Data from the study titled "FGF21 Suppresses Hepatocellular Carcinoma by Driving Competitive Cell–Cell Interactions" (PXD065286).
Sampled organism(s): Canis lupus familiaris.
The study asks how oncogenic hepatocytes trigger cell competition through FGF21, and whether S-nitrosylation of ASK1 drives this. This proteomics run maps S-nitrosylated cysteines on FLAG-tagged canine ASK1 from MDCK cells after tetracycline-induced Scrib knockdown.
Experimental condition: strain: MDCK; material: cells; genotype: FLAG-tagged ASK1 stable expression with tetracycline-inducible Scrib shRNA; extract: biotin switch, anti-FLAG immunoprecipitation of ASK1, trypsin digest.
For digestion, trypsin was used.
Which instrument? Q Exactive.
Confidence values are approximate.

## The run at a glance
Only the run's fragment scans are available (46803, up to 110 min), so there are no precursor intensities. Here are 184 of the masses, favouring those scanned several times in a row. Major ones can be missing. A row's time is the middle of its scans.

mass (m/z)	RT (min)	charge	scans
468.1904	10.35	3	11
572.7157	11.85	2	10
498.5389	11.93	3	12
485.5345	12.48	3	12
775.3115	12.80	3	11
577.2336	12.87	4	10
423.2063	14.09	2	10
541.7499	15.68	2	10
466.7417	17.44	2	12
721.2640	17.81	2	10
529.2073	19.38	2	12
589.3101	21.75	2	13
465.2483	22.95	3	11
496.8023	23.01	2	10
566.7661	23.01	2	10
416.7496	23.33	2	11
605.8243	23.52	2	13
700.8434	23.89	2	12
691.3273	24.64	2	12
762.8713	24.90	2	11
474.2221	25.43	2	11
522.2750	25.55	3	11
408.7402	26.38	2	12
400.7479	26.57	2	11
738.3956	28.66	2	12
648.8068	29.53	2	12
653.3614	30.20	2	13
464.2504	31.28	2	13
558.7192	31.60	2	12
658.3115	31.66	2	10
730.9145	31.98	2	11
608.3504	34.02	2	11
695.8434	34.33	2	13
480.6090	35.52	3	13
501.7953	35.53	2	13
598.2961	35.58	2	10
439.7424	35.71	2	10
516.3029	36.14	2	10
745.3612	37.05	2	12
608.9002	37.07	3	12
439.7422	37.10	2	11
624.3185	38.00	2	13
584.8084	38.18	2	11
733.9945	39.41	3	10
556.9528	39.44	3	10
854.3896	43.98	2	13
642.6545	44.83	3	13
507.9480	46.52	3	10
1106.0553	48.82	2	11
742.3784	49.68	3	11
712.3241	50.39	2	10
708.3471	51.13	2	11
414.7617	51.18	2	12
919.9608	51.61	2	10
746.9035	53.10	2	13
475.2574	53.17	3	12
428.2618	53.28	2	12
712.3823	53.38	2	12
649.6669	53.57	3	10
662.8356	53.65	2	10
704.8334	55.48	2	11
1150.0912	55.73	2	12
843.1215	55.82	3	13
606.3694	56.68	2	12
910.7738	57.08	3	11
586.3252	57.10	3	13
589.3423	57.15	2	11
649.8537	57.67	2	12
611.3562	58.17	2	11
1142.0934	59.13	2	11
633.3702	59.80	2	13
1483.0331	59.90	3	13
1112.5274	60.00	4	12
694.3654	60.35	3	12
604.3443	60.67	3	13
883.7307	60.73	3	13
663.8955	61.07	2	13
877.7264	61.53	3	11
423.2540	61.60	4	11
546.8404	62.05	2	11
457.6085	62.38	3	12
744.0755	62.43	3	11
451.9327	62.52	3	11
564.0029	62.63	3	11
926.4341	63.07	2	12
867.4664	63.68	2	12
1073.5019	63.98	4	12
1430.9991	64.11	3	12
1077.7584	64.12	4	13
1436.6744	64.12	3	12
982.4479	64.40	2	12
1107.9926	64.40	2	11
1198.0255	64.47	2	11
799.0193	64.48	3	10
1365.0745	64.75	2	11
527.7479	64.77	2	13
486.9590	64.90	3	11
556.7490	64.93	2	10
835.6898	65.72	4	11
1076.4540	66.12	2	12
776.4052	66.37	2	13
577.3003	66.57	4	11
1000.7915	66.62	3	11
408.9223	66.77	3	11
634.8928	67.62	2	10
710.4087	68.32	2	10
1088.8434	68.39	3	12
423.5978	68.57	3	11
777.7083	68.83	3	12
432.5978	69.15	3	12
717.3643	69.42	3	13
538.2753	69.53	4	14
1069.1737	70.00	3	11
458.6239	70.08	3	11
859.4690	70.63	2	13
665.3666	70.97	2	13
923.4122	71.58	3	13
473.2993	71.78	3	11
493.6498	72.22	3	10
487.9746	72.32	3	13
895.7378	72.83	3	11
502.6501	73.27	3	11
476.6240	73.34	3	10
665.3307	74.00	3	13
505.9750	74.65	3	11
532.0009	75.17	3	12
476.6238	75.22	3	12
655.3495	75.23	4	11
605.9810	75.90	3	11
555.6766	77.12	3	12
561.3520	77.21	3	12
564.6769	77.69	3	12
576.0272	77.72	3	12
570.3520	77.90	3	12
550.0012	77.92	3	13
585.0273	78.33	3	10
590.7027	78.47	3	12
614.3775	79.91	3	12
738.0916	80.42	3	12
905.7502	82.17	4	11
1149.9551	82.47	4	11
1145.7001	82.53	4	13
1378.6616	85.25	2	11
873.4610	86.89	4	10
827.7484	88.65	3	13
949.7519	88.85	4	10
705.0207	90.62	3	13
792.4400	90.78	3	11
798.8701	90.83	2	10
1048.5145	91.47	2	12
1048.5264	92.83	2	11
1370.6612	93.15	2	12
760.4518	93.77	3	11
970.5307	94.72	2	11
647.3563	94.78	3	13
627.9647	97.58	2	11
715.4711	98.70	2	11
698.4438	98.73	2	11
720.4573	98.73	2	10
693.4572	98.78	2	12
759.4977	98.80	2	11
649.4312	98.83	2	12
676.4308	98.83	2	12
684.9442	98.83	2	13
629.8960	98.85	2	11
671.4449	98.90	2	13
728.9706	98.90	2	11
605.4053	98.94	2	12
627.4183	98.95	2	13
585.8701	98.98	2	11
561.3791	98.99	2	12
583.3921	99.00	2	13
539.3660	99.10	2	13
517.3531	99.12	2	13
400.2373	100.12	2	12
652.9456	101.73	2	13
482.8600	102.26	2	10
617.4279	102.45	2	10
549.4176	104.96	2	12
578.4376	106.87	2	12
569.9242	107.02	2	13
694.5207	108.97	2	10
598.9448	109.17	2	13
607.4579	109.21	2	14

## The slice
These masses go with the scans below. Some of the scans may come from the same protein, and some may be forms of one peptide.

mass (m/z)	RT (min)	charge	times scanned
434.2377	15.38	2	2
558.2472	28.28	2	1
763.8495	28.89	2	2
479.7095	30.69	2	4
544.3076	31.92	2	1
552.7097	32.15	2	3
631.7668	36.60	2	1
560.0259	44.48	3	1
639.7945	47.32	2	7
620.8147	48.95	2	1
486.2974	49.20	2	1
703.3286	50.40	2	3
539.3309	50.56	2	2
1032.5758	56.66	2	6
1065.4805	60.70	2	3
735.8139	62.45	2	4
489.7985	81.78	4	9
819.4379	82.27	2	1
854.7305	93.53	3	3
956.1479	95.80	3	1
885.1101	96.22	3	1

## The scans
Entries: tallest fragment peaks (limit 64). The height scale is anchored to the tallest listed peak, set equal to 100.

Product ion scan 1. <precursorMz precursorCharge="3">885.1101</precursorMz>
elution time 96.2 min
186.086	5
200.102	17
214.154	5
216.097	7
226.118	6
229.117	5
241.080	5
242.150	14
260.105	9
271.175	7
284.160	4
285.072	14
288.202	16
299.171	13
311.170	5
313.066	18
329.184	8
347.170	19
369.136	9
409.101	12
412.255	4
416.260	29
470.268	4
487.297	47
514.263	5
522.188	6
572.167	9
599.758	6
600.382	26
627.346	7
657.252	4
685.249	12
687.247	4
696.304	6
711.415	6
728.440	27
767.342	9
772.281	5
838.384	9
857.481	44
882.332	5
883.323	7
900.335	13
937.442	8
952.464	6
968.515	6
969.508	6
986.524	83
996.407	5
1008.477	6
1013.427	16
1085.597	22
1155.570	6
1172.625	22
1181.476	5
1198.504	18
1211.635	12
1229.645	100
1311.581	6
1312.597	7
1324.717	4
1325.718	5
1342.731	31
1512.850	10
Explained peaks: int(QG) 186.086, int(AQ) 200.102, int(QL-CO) 214.154, int(SQ) 216.097, int(VE) 229.117, int(QL) 242.150, int(MQ) 260.105, y2-NH3 271.175, a2 285.072, y2 288.202, int(IQG) 299.171, int(QLS-H2O) 311.170, b2 313.066, int(QLS) 329.184, int(C[+45.9877]MQ) 409.101, int(IQGL) 412.255, y3 416.260, y4-NH3 470.268, y4 487.297, int(C[+45.9877]MQL) 522.188, b4 572.167, y5 600.382, a5 657.252, b5 685.249, y6-NH3 711.415, y6 728.440, b6 772.281, y7 857.481, b7-H2O 882.332, b7 900.335, y8-H2O 968.515, y8 986.524, b8 1013.427, y9 1085.597, y10 1172.625, b10-NH3 1181.476, b10 1198.504, y11-H2O 1211.635, y11 1229.645, b11 1311.581, y12-H2O 1324.717, y12-H2O 13C 1325.718, y12 1342.731
Candidates:
* YC[+45.9877]MQLSQIQGLIGSVEEQLAQLR (confidence 0.90)

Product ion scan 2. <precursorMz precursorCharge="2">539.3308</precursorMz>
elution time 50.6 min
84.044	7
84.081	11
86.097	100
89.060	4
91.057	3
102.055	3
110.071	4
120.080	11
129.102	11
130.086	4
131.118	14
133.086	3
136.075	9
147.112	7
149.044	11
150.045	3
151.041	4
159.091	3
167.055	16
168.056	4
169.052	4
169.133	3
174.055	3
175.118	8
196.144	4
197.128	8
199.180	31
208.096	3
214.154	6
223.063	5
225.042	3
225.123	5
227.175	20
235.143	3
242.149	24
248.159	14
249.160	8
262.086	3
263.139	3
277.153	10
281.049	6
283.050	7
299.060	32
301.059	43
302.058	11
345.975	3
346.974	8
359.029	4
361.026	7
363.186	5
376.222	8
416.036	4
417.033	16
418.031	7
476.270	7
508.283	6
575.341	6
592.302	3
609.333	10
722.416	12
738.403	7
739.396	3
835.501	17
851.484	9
Explained peaks: imm. K-NH3 84.081, imm. L/I 86.097, y1-H2O 129.102, y1-NH3 130.086, imm. Y 136.075, y1 147.112, a2 199.180, b2 227.175, y2 248.159, y3 363.186, int(LYV) 376.222, y4 476.270, y5 575.341, y6 738.403, y7 851.484
Candidates:
* ILLYVIDTK (confidence 0.99)
Likely interfering peptide: LQILTGYLR (2+, m/z 538.83): y1 175.118, b2 242.149, y4 508.283, y5 609.333, y6 722.416, y7 835.501

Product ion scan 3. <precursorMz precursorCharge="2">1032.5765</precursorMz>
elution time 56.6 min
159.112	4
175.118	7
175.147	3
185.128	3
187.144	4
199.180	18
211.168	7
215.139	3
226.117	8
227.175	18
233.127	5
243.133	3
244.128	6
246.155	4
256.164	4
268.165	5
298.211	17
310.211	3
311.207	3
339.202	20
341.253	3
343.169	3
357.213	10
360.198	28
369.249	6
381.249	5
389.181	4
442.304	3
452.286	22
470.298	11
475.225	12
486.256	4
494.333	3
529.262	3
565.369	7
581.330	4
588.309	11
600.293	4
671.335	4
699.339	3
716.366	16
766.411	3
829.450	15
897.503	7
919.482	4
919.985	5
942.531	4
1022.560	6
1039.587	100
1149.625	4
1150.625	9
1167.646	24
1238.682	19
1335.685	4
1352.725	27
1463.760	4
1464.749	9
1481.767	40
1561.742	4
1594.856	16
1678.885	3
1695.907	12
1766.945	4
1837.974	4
Explained peaks: y1 175.118, int(IA) 185.128, int(TI-CO) 187.144, a2 199.180, int(TI) 215.139, int(QP) 226.117, b2 227.175, int(IE) 243.133, int(AAT) 244.128, y2 246.155, int(IAA) 256.164, b3 298.211, int(QPI) 339.202, a4 341.253, y3-NH3 343.169, int(IAAT) 357.213, y3 360.198, b4 369.249, a5 442.304, b5-H2O 452.286, b5 470.298, y4 475.225, b6-H2O 565.369, y5 588.309, y6-NH3 699.339, y6 716.366, y7 829.450, b9 897.503, y17^2 919.482, y17^2 13C 919.985, y8 942.531, y9-NH3 1022.560, y9 1039.587, y10-H2O 1149.625, y10-NH3 1150.625, y10 1167.646, y11 1238.682, y12 1352.725, y13-H2O 1463.760, y13-NH3 1464.749, y13 1481.767, y14 1594.856, y15-NH3 1678.885, y15 1695.907, y16 1766.945, y17 1837.974
Candidates:
* IIAATIENAQPILQIDNAR (confidence 0.99)

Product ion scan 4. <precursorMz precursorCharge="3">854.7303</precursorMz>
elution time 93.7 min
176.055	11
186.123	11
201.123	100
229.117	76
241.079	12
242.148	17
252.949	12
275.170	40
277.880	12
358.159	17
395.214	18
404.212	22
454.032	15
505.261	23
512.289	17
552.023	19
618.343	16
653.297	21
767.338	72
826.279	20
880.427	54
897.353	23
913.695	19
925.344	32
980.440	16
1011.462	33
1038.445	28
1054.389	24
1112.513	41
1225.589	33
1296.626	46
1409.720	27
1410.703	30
Explained peaks: a2 201.123, b2 229.117, y3 275.170, b3 358.159, y4 404.212, y5 505.261, y6 618.343, y7 767.338, y8 880.427, y9 1011.462, b9 1054.389, y10 1112.513, y11 1225.589, y12 1296.626, y13 1409.720
Candidates:
* VEEEDDAEHVLALTMLC[+45.9877]LTEGAK (confidence 0.90)

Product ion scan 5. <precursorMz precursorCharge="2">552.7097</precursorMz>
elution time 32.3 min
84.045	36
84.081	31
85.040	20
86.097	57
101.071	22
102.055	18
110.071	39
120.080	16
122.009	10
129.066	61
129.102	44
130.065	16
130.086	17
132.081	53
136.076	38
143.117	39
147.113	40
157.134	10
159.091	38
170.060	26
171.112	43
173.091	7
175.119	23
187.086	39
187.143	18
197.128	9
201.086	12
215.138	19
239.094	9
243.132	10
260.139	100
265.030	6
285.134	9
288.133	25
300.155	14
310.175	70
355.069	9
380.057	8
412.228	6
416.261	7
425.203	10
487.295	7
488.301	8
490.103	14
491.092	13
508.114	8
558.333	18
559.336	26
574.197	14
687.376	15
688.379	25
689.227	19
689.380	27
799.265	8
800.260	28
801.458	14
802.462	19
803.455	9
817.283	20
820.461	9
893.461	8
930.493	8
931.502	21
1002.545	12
Explained peaks: imm. Q-NH3 84.045, imm. K-NH3 84.081, imm. Q 101.071, y1-H2O 129.102, y1-NH3 130.086, imm. Y 136.076, y1 147.113, imm. W 159.091, a2 260.139, b2 288.133, y2 310.175, int(DC[+45.9877]D) 380.057, y3 425.203, int(QDC[+45.9877]D) 508.114, y4 574.197, y5 689.227, y6-H2O 799.265, y6-NH3 800.260, y6 817.283
Candidates:
* TWQDC[+45.9877]DYK (confidence 0.90)

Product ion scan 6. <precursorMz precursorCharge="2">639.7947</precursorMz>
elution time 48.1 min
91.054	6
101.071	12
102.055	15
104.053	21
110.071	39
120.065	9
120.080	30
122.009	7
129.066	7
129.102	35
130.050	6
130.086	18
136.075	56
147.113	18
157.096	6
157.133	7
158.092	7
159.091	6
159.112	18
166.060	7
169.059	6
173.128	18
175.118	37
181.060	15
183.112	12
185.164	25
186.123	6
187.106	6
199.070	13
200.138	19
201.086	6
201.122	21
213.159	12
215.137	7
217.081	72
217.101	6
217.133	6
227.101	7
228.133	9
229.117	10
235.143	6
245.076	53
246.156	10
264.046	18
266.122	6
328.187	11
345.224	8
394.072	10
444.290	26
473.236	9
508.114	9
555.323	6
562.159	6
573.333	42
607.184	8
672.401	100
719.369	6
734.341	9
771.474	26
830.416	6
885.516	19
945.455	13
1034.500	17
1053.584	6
Explained peaks: imm. E 102.055, y1-NH3 158.092, y1 175.118, int(VE-CO) 201.122, a2 217.081, int(VE) 229.117, b2 245.076, y2 246.156, int(C[+45.9877]N) 264.046, y6-NH3^2 328.187, y3 345.224, b3 394.072, y4 444.290, b4 508.114, y5-H2O 555.323, y5 573.333, b5 607.184, y6 672.401, y7 771.474, y8 885.516, y9 1034.500
Candidates:
* DEC[+45.9877]NVVEVVAR (confidence 0.90)

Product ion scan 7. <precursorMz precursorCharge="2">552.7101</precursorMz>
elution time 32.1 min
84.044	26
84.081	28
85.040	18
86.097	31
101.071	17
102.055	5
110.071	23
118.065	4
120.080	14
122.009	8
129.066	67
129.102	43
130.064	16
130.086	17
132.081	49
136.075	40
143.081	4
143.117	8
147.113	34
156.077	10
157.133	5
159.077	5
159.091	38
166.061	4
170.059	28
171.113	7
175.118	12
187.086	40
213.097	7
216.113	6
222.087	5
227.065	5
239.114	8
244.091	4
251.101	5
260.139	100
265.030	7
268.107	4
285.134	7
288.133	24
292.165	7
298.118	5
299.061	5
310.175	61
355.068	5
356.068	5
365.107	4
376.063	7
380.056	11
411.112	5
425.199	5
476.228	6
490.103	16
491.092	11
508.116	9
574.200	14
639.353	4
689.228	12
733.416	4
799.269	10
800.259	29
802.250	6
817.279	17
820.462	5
Same precursor as scan 5 and at about the same time. The peaks in common include that scan's b2, y1, y2, y3, y4, y5 and y6.
Explained peaks: imm. Q-NH3 84.044, imm. K-NH3 84.081, imm. Q 101.071, y1-H2O 129.102, y1-NH3 130.086, imm. Y 136.075, y1 147.113, imm. W 159.091, a2 260.139, b2 288.133, y2-H2O 292.165, y2 310.175, int(DC[+45.9877]D) 380.056, y3 425.199, int(QDC[+45.9877]D) 508.116, y4 574.200, y5 689.228, y6-H2O 799.269, y6-NH3 800.259, y6 817.279
Candidates:
* TWQDC[+45.9877]DYK (confidence 0.90)

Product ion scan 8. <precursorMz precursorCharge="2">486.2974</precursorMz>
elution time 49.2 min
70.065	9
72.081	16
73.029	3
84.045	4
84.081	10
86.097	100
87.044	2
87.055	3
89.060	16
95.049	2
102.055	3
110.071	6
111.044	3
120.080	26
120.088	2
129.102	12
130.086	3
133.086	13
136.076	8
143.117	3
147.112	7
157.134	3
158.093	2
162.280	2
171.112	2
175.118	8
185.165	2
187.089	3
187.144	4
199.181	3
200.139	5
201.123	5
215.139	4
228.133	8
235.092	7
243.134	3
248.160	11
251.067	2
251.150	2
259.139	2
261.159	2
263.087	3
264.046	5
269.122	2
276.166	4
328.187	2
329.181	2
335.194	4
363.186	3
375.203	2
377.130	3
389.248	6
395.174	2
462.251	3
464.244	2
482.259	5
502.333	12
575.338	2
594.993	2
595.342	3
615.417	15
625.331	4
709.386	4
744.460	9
Explained peaks: imm. E-H2O 84.045, imm. L/I 86.097, a2 87.055, imm. E 102.055, int(GL-CO) 143.117, y1-NH3 158.093, int(GL) 171.112, y1 175.118, int(LT-CO) 187.144, a3 200.139, int(LT) 215.139, b3 228.133, int(LE) 243.134, y2-NH3 259.139, y2 276.166, y3 389.248, y4 502.333, y5 615.417, y6 744.460
Candidates:
* GGLELILTR (confidence 0.99)

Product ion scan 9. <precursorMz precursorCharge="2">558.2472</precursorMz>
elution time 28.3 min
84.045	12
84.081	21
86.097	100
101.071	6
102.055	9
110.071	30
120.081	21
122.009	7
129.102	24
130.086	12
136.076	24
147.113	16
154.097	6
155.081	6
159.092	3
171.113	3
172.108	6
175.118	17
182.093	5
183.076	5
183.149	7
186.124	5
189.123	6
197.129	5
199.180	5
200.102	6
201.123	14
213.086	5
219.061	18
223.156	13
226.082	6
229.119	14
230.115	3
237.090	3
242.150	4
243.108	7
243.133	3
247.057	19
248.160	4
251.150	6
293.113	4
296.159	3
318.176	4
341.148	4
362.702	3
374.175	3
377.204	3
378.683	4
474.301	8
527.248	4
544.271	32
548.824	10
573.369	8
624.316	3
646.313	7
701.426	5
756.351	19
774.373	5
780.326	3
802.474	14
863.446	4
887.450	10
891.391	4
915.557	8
Explained peaks: imm. E-H2O 84.045, imm. K-NH3 84.081, imm. L/I 86.097, imm. E 102.055, a1 122.009, y1-H2O 129.102, y1-NH3 130.086, y1 147.113, y2-H2O 186.124, a2 219.061, b2 247.057, y3 318.176, int(PEN) 341.148, y7^2 378.683, y5-NH3 527.248, y5 544.271, y7 756.351
Candidates:
* C[+45.9877]PLPDPENGK (confidence 0.90)

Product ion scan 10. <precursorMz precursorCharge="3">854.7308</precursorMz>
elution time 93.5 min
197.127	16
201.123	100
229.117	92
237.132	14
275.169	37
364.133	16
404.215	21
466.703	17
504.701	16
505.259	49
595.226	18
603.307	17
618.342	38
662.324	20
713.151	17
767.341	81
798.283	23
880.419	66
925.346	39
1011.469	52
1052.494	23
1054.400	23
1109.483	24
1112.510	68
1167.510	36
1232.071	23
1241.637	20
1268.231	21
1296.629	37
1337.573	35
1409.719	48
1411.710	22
The same precursor as scan 4 and at about the same time. Shared peaks include scan 4's y5, y6, y7, y8, y9, y10, y12 and y13.
Explained peaks: a2 201.123, b2 229.117, int(HV) 237.132, y3 275.169, int(C[+45.9877]LT) 364.133, y4 404.215, y5 505.259, y6 618.342, y7 767.341, y8 880.419, y9 1011.469, b9 1054.400, y10 1112.510, y22^2 1232.071, y12 1296.629, b12 1337.573, y13 1409.719
Candidates:
* VEEEDDAEHVLALTMLC[+45.9877]LTEGAK (confidence 0.90)

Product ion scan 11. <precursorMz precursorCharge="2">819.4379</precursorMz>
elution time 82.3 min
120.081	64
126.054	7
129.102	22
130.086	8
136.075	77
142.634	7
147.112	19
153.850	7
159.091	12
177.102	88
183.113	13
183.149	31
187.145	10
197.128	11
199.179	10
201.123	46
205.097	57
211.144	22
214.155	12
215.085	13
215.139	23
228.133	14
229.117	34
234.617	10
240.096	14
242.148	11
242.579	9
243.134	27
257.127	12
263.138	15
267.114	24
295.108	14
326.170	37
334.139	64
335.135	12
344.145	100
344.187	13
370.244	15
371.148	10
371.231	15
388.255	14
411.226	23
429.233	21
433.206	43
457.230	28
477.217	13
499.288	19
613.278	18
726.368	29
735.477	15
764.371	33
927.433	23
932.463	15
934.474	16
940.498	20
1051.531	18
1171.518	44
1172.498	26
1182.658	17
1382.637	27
Explained peaks: y1-H2O 129.102, y1-NH3 130.086, imm. Y 136.075, y1 147.112, a2 201.123, b2 229.117, b3 344.145, y3 411.226, a4 429.233, b4 457.230, y5 613.278, y6 726.368, y8 940.498, y9-NH3 1051.531
Candidates:
* IDDILQTLLDSTYK (confidence 0.99)

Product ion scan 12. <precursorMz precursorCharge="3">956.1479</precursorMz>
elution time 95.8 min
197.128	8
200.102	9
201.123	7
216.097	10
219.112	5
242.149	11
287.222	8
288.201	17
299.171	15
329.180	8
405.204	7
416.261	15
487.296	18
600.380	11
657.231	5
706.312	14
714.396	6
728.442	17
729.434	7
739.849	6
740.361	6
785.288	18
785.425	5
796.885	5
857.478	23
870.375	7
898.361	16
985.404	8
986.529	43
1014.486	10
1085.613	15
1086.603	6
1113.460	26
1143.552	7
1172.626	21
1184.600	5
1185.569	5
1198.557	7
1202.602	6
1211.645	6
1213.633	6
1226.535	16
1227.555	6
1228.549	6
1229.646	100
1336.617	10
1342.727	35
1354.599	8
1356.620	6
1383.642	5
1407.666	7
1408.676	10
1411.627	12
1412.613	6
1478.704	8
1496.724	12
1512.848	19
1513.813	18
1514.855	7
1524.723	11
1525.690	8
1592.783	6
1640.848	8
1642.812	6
Relative to scan 1, this peptide measures about 213.11 Da heavier. The peaks in common include that scan's y5, y6, y7, y8, y9, y10, y11 and y12. Moved by the same mass: that scan's b4 to 785.288 (b6 here), b5 to 898.361 (b7 here), b6 to 985.404 (b8 here), b7 to 1113.460 (b9 here), b8 to 1226.535 (b10 here).
Explained peaks: int(AQ) 200.102, int(LS) 201.123, int(SQ) 216.097, int(QL) 242.149, y2 288.201, int(IQG) 299.171, int(QLS) 329.180, y3 416.261, y4 487.296, y5 600.380, b5 657.231, b12^2 706.312, y6 728.442, b6 785.288, y7 857.478, a7 870.375, b7 898.361, b8 985.404, y8 986.529, y9 1085.613, b9 1113.460, y10 1172.626, a10 1198.557, y11-H2O 1211.645, b10 1226.535, y11 1229.646, b11-H2O 1336.617, y12 1342.727, b11 1354.599, b12 1411.627, a13 1496.724, y14 1512.848, b13 1524.723
Candidates:
* GRYC[+45.9877]MQLSQIQGLIGSVEEQLAQLR (confidence 0.90)

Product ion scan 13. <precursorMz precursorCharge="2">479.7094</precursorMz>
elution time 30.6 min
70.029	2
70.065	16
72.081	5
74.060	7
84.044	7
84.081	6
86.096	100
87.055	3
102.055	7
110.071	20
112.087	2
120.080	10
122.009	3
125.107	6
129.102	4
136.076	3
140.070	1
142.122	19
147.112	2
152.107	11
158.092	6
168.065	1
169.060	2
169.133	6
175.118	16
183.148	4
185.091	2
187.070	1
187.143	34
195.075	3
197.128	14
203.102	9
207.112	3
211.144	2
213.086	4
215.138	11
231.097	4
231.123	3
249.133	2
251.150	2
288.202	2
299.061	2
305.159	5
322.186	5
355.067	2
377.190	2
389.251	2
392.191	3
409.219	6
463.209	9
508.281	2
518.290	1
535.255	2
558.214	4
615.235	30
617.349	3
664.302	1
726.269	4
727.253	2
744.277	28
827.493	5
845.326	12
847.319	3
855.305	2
Explained peaks: imm. T 74.060, imm. E-H2O 84.044, imm. L/I 86.096, imm. E 102.055, imm. R-NH3 112.087, imm. F 120.080, y1-NH3 158.092, int(EG-H2O) 169.060, y1 175.118, int(EG) 187.070, a2 187.143, b2-H2O 197.128, int(TE-CO) 203.102, int(TE-H2O) 213.086, b2 215.138, int(TE) 231.097, y2-NH3 305.159, y2 322.186, y3-NH3 392.191, y3 409.219, y4 558.214, y5 615.235, y6-H2O 726.269, y6-NH3 727.253, y6 744.277, y7 845.326
Candidates:
* LTEGC[+45.9877]SFR (confidence 0.90)

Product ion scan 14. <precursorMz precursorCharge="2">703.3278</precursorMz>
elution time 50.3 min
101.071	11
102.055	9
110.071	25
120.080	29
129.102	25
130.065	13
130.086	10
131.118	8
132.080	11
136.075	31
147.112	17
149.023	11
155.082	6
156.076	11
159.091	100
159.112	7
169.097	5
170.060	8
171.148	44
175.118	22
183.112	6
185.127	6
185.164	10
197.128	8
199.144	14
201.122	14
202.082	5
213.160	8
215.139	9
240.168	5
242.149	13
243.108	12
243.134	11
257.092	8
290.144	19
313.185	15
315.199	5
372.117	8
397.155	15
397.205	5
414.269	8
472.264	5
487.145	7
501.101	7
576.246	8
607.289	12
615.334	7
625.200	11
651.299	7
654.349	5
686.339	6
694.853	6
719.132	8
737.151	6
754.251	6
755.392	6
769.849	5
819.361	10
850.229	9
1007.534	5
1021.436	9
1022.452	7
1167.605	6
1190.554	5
Explained peaks: y1-H2O 129.102, y1-NH3 130.086, y1 147.112, imm. W 159.091, a2 171.148, b2 199.144, y3 397.155, b4 472.264, y5 607.289, y6-H2O 686.339, y7 819.361, y9 1021.436
Candidates:
* VVWSDDPPLC[+45.9877]TK (confidence 0.90)

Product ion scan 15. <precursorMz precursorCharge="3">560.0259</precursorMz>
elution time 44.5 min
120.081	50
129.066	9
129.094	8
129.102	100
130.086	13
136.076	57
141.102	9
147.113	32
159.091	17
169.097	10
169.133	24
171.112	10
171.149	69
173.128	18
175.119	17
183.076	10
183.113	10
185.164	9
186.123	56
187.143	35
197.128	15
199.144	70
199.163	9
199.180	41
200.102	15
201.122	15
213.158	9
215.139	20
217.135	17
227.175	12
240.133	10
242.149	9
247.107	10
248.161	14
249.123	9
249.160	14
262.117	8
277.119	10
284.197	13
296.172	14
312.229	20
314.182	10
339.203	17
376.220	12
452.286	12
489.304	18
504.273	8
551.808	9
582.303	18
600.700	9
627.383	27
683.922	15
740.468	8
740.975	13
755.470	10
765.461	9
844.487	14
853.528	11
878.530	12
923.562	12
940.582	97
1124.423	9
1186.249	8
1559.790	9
Explained peaks: y1-H2O 129.102, y1-NH3 130.086, y1 147.113, a2 171.149, b2 199.144, int(PAA) 240.133, int(IGA) 242.149, y2 248.161, int(IIG) 284.197, b3 312.229, int(GAGK) 314.182, int(PAAV) 339.203, y3 376.220, int(PAAVI) 452.286, y4 489.304, y13^2 627.383, y14^2 683.922, y15^2 740.468, y15^2 13C 740.975, y7-NH3 755.470, y9-NH3 923.562, y9 940.582
Candidates:
* VVIIGAGKPAAVILQTK (confidence 0.99)

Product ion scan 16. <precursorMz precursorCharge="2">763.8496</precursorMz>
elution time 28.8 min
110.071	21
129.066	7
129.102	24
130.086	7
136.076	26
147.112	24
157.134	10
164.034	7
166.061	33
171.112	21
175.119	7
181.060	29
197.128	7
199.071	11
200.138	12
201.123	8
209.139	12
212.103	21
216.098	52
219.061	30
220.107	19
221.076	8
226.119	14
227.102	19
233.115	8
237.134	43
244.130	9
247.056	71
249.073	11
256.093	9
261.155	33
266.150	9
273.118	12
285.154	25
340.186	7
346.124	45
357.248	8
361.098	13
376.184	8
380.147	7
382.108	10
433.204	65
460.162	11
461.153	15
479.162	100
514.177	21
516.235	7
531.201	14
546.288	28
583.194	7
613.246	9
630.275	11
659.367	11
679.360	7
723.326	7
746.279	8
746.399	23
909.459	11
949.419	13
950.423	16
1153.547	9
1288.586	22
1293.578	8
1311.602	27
Explained peaks: y1-H2O 129.102, y1-NH3 130.086, imm. Y 136.076, y1 147.112, b2-NH3 199.071, b2 216.098, y2-NH3 244.130, b3-NH3 256.093, y2 261.155, b3 273.118, int(TDE) 346.124, y3 376.184, int(EYS) 380.147, y4 433.204, y5 546.288, y6 659.367, y7 746.399, y8 909.459, y10 1153.547, y12 1311.602
Candidates:
* SQGTDEYSLIGDNK (confidence 0.99)

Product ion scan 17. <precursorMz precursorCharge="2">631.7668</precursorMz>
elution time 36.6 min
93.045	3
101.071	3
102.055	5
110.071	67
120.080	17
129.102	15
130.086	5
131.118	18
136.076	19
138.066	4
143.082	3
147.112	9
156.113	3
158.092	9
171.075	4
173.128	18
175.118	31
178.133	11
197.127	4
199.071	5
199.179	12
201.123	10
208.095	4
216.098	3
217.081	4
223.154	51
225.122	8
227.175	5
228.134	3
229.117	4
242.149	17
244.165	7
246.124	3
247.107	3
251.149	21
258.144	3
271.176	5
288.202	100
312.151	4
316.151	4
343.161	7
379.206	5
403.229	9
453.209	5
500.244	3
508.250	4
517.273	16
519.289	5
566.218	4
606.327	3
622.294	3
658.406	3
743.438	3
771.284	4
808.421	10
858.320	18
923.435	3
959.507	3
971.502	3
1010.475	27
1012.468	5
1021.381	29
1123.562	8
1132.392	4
Explained peaks: imm. Q 101.071, imm. E 102.055, imm. F 120.080, imm. Y 136.076, y1-NH3 158.092, y1 175.118, b2-NH3 225.122, b2 242.149, y3 379.206, y4 508.250, y9-H2O^2 566.218, y5 622.294, y6 771.284, y7 858.320, y8 1021.381
Candidates:
* IQYSC[+45.9877]NEGFR (confidence 0.90)
Likely interfering peptide: HISDLYEDLR (2+, m/z 630.81): b2 251.149, y2 288.202, y3 403.229, b4 453.209, y6 808.421, y8 1010.475, y9 1123.562

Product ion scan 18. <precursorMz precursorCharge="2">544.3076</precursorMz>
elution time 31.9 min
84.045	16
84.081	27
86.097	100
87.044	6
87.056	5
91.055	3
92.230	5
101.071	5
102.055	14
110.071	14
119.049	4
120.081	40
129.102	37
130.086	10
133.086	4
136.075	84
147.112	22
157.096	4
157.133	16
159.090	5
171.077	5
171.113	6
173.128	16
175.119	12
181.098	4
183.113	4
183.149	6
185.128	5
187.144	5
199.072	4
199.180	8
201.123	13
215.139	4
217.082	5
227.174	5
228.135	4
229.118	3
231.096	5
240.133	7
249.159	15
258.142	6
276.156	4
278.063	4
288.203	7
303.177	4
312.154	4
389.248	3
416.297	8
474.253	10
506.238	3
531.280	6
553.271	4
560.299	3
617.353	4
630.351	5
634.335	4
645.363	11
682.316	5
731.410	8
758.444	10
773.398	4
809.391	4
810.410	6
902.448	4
Explained peaks: imm. L/I 86.097, a2 129.102, b2 157.096, y1 175.119, b3-H2O 240.133, b3 258.142, y3 303.177, y5 531.280, y6 630.351, y7 731.410
Candidates:
* GVTVTVLDGAR (confidence 0.65)

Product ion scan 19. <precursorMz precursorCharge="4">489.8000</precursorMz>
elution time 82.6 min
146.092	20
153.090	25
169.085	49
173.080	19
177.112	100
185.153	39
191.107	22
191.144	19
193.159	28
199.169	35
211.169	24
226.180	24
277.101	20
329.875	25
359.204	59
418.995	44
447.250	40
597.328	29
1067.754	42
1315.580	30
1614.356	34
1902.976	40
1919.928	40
Explained peaks: no assignments
Candidates: unidentified

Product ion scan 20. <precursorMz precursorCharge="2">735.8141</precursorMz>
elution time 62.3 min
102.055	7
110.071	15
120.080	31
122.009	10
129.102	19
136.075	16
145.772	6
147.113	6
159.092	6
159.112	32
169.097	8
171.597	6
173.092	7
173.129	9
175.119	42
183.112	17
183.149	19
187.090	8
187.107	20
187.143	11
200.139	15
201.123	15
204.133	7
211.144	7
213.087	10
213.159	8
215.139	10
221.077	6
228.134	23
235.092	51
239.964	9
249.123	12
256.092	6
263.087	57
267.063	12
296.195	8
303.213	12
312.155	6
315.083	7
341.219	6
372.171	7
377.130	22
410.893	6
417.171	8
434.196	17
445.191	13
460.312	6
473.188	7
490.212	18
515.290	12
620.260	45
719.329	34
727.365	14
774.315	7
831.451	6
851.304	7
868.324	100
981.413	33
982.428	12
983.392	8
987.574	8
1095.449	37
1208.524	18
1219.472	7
Explained peaks: imm. E 102.055, y1 175.119, int(LN-CO) 200.139, int(LN) 228.134, a2 235.092, b2 263.087, int(LNI) 341.219, int(C[+45.9877]LN) 377.130, y4-NH3 417.171, y4 434.196, b4-NH3 473.188, b4 490.212, y6 620.260, y7 719.329, y8-NH3 851.304, y8 868.324, y9 981.413, y10 1095.449, y11 1208.524
Candidates:
* LC[+45.9877]LNIC[+45.9877]VGESGDR (confidence 0.90)

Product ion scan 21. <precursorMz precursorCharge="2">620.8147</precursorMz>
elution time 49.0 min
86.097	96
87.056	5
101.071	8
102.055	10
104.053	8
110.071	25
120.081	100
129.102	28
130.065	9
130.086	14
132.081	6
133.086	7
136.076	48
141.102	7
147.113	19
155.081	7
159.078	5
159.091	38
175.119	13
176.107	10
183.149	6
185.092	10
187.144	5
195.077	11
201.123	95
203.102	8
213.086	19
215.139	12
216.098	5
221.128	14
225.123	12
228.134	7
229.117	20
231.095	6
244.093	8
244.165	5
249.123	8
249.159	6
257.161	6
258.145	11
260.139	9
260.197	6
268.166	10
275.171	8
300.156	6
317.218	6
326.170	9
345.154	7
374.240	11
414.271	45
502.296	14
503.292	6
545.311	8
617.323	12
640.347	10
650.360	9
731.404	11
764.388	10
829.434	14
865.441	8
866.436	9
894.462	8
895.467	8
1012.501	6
Explained peaks: imm. L/I 86.097, imm. Q 101.071, imm. F 120.081, y1-H2O 129.102, y1-NH3 130.086, y1 147.113, a2 201.123, int(FT-CO) 221.128, int(VQ) 228.134, b2 229.117, int(DGA) 244.093, int(FT) 249.123, y2-H2O 257.161, y2-NH3 258.145, y2 275.171, y6-H2O^2 300.156, y3 374.240, y5 502.296, y6 617.323, y7 764.388, y8 865.441, y9 1012.501
Candidates:
* DIFTFDGAVQK (confidence 0.99)

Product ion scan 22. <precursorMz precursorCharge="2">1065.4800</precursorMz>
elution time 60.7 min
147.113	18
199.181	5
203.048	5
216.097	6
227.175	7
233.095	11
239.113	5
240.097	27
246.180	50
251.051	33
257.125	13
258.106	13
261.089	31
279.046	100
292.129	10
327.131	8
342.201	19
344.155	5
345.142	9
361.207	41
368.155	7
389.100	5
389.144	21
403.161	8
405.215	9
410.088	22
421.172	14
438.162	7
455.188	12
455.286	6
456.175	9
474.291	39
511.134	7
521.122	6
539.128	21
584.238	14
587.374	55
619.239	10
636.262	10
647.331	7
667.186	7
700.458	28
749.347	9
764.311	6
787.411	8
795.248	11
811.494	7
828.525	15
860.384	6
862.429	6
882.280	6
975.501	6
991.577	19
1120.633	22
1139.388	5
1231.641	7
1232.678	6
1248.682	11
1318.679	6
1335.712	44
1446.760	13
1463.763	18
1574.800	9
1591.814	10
Explained peaks: y1 147.113, int(IL-CO) 199.181, int(QS) 216.097, int(IL) 227.175, int(EM-CO) 233.095, int(EQ-H2O) 240.097, y2 246.180, a2 251.051, int(QQ) 257.125, int(EQ) 258.106, int(EM) 261.089, b2 279.046, int(YQ) 292.129, int(SQE-H2O) 327.131, int(LLD) 342.201, int(QQS) 344.155, int(SQE) 345.142, y3 361.207, int(QEY-H2O) 403.161, int(YQI) 405.215, b3 410.088, int(QEY) 421.172, int(ILLD) 455.286, y4 474.291, a4 511.134, b4-H2O 521.122, b4 539.128, y5 587.374, b5 667.186, y6 700.458, y13-H2O^2 787.411, b6 795.248, y7-NH3 811.494, y7 828.525, b7 882.280, y8 991.577, y9 1120.633, b9 1139.388, y10 1248.682, y11-NH3 1318.679, y11 1335.712, y12 1463.763, y13-NH3 1574.800, y13 1591.814
Candidates:
* C[+45.9877]EMEQQSQEYQILLDVK (confidence 0.90)

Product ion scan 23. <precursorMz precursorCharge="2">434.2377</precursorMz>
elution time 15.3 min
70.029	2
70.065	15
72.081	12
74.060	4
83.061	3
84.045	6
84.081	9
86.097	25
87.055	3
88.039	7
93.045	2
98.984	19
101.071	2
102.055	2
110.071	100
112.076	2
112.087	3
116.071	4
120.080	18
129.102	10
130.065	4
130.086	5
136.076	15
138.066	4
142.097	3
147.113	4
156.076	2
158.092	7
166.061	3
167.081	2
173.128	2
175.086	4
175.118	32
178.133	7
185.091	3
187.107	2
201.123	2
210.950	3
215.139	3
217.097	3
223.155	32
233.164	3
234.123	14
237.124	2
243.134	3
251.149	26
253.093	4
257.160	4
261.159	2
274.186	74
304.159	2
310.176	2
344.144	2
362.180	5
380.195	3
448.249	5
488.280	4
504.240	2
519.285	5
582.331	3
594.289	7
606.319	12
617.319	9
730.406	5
Explained peaks: no assignments
Candidates: no peptide assigned

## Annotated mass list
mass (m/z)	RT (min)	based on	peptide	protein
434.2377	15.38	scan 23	no label	-
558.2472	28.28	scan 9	C[+45.9877]PLPDPENGK	Sushi domain-containing protein (A0A8C0NTR5)
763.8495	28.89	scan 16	SQGTDEYSLIGDNK	Sushi domain-containing protein (A0A8C0NTR5)
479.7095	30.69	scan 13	LTEGC[+45.9877]SFR	RPS27
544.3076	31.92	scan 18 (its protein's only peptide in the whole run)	GVTVTVLDGAR (uncertain)	A kinase-anchoring proteins AKAP-5 and AKAP-12 calmodulin (CaM)-binding domain-containing protein (A0A8C0MW20), if the peptide is right (rests on one peptide)
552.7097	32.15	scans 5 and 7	TWQDC[+45.9877]DYK	Thiol proteinase inhibitor (A0A8C0SVC3)
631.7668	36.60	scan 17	IQYSC[+45.9877]NEGFR	Sushi domain-containing protein (A0A8C0NTR5)
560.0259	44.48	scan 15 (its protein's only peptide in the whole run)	VVIIGAGKPAAVILQTK	GANAB (rests on one peptide)
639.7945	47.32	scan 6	DEC[+45.9877]NVVEVVAR	OGA
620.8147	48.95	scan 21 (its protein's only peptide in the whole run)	DIFTFDGAVQK	Leukocyte surface antigen CD47 (A1Z2X6) (rests on one peptide)
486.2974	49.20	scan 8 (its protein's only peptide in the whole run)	GGLELILTR	MRPL9 (rests on one peptide)
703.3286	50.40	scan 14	VVWSDDPPLC[+45.9877]TK	Sushi domain-containing protein (A0A8C0NTR5)
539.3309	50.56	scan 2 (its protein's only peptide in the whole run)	ILLYVIDTK	CEACAM23 (rests on one peptide)
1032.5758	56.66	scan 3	IIAATIENAQPILQIDNAR	KRT16 of Homo sapiens (or a close relative), a contaminant
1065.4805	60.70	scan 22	C[+45.9877]EMEQQSQEYQILLDVK	KRT16 of Homo sapiens (or a close relative), a contaminant
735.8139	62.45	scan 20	LC[+45.9877]LNIC[+45.9877]VGESGDR	RPL11
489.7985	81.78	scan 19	no label	-
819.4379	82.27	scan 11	IDDILQTLLDSTYK	Lanosterol 14-alpha demethylase (A0A8C0Z2B7)
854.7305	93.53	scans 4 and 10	VEEEDDAEHVLALTMLC[+45.9877]LTEGAK	OGA
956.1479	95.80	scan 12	GRYC[+45.9877]MQLSQIQGLIGSVEEQLAQLR	KRT16 of Homo sapiens (or a close relative), a contaminant
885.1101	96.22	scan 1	YC[+45.9877]MQLSQIQGLIGSVEEQLAQLR	KRT16 of Homo sapiens (or a close relative), a contaminant

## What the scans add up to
- Scans 1, 3, 12 and 22: 4 peptides of Keratin, type I cytoskeletal 16 (KRT16, P08779, Homo sapiens), a common contaminant. These scans cover residues 178-196 and 366-407 of its 473 residues.
- Scans 4, 6 and 10: 2 peptides of Protein O-GlcNAcase (OGA, A0A8C0THS7). These scans cover residues 886-919 of its 1008 residues.
- Scans 9, 14, 16 and 17: 4 peptides of Sushi domain-containing protein (A0A8C0NTR5). These scans cover residues 416-425, 444-455, 490-503 and 524-533 of its 709 residues.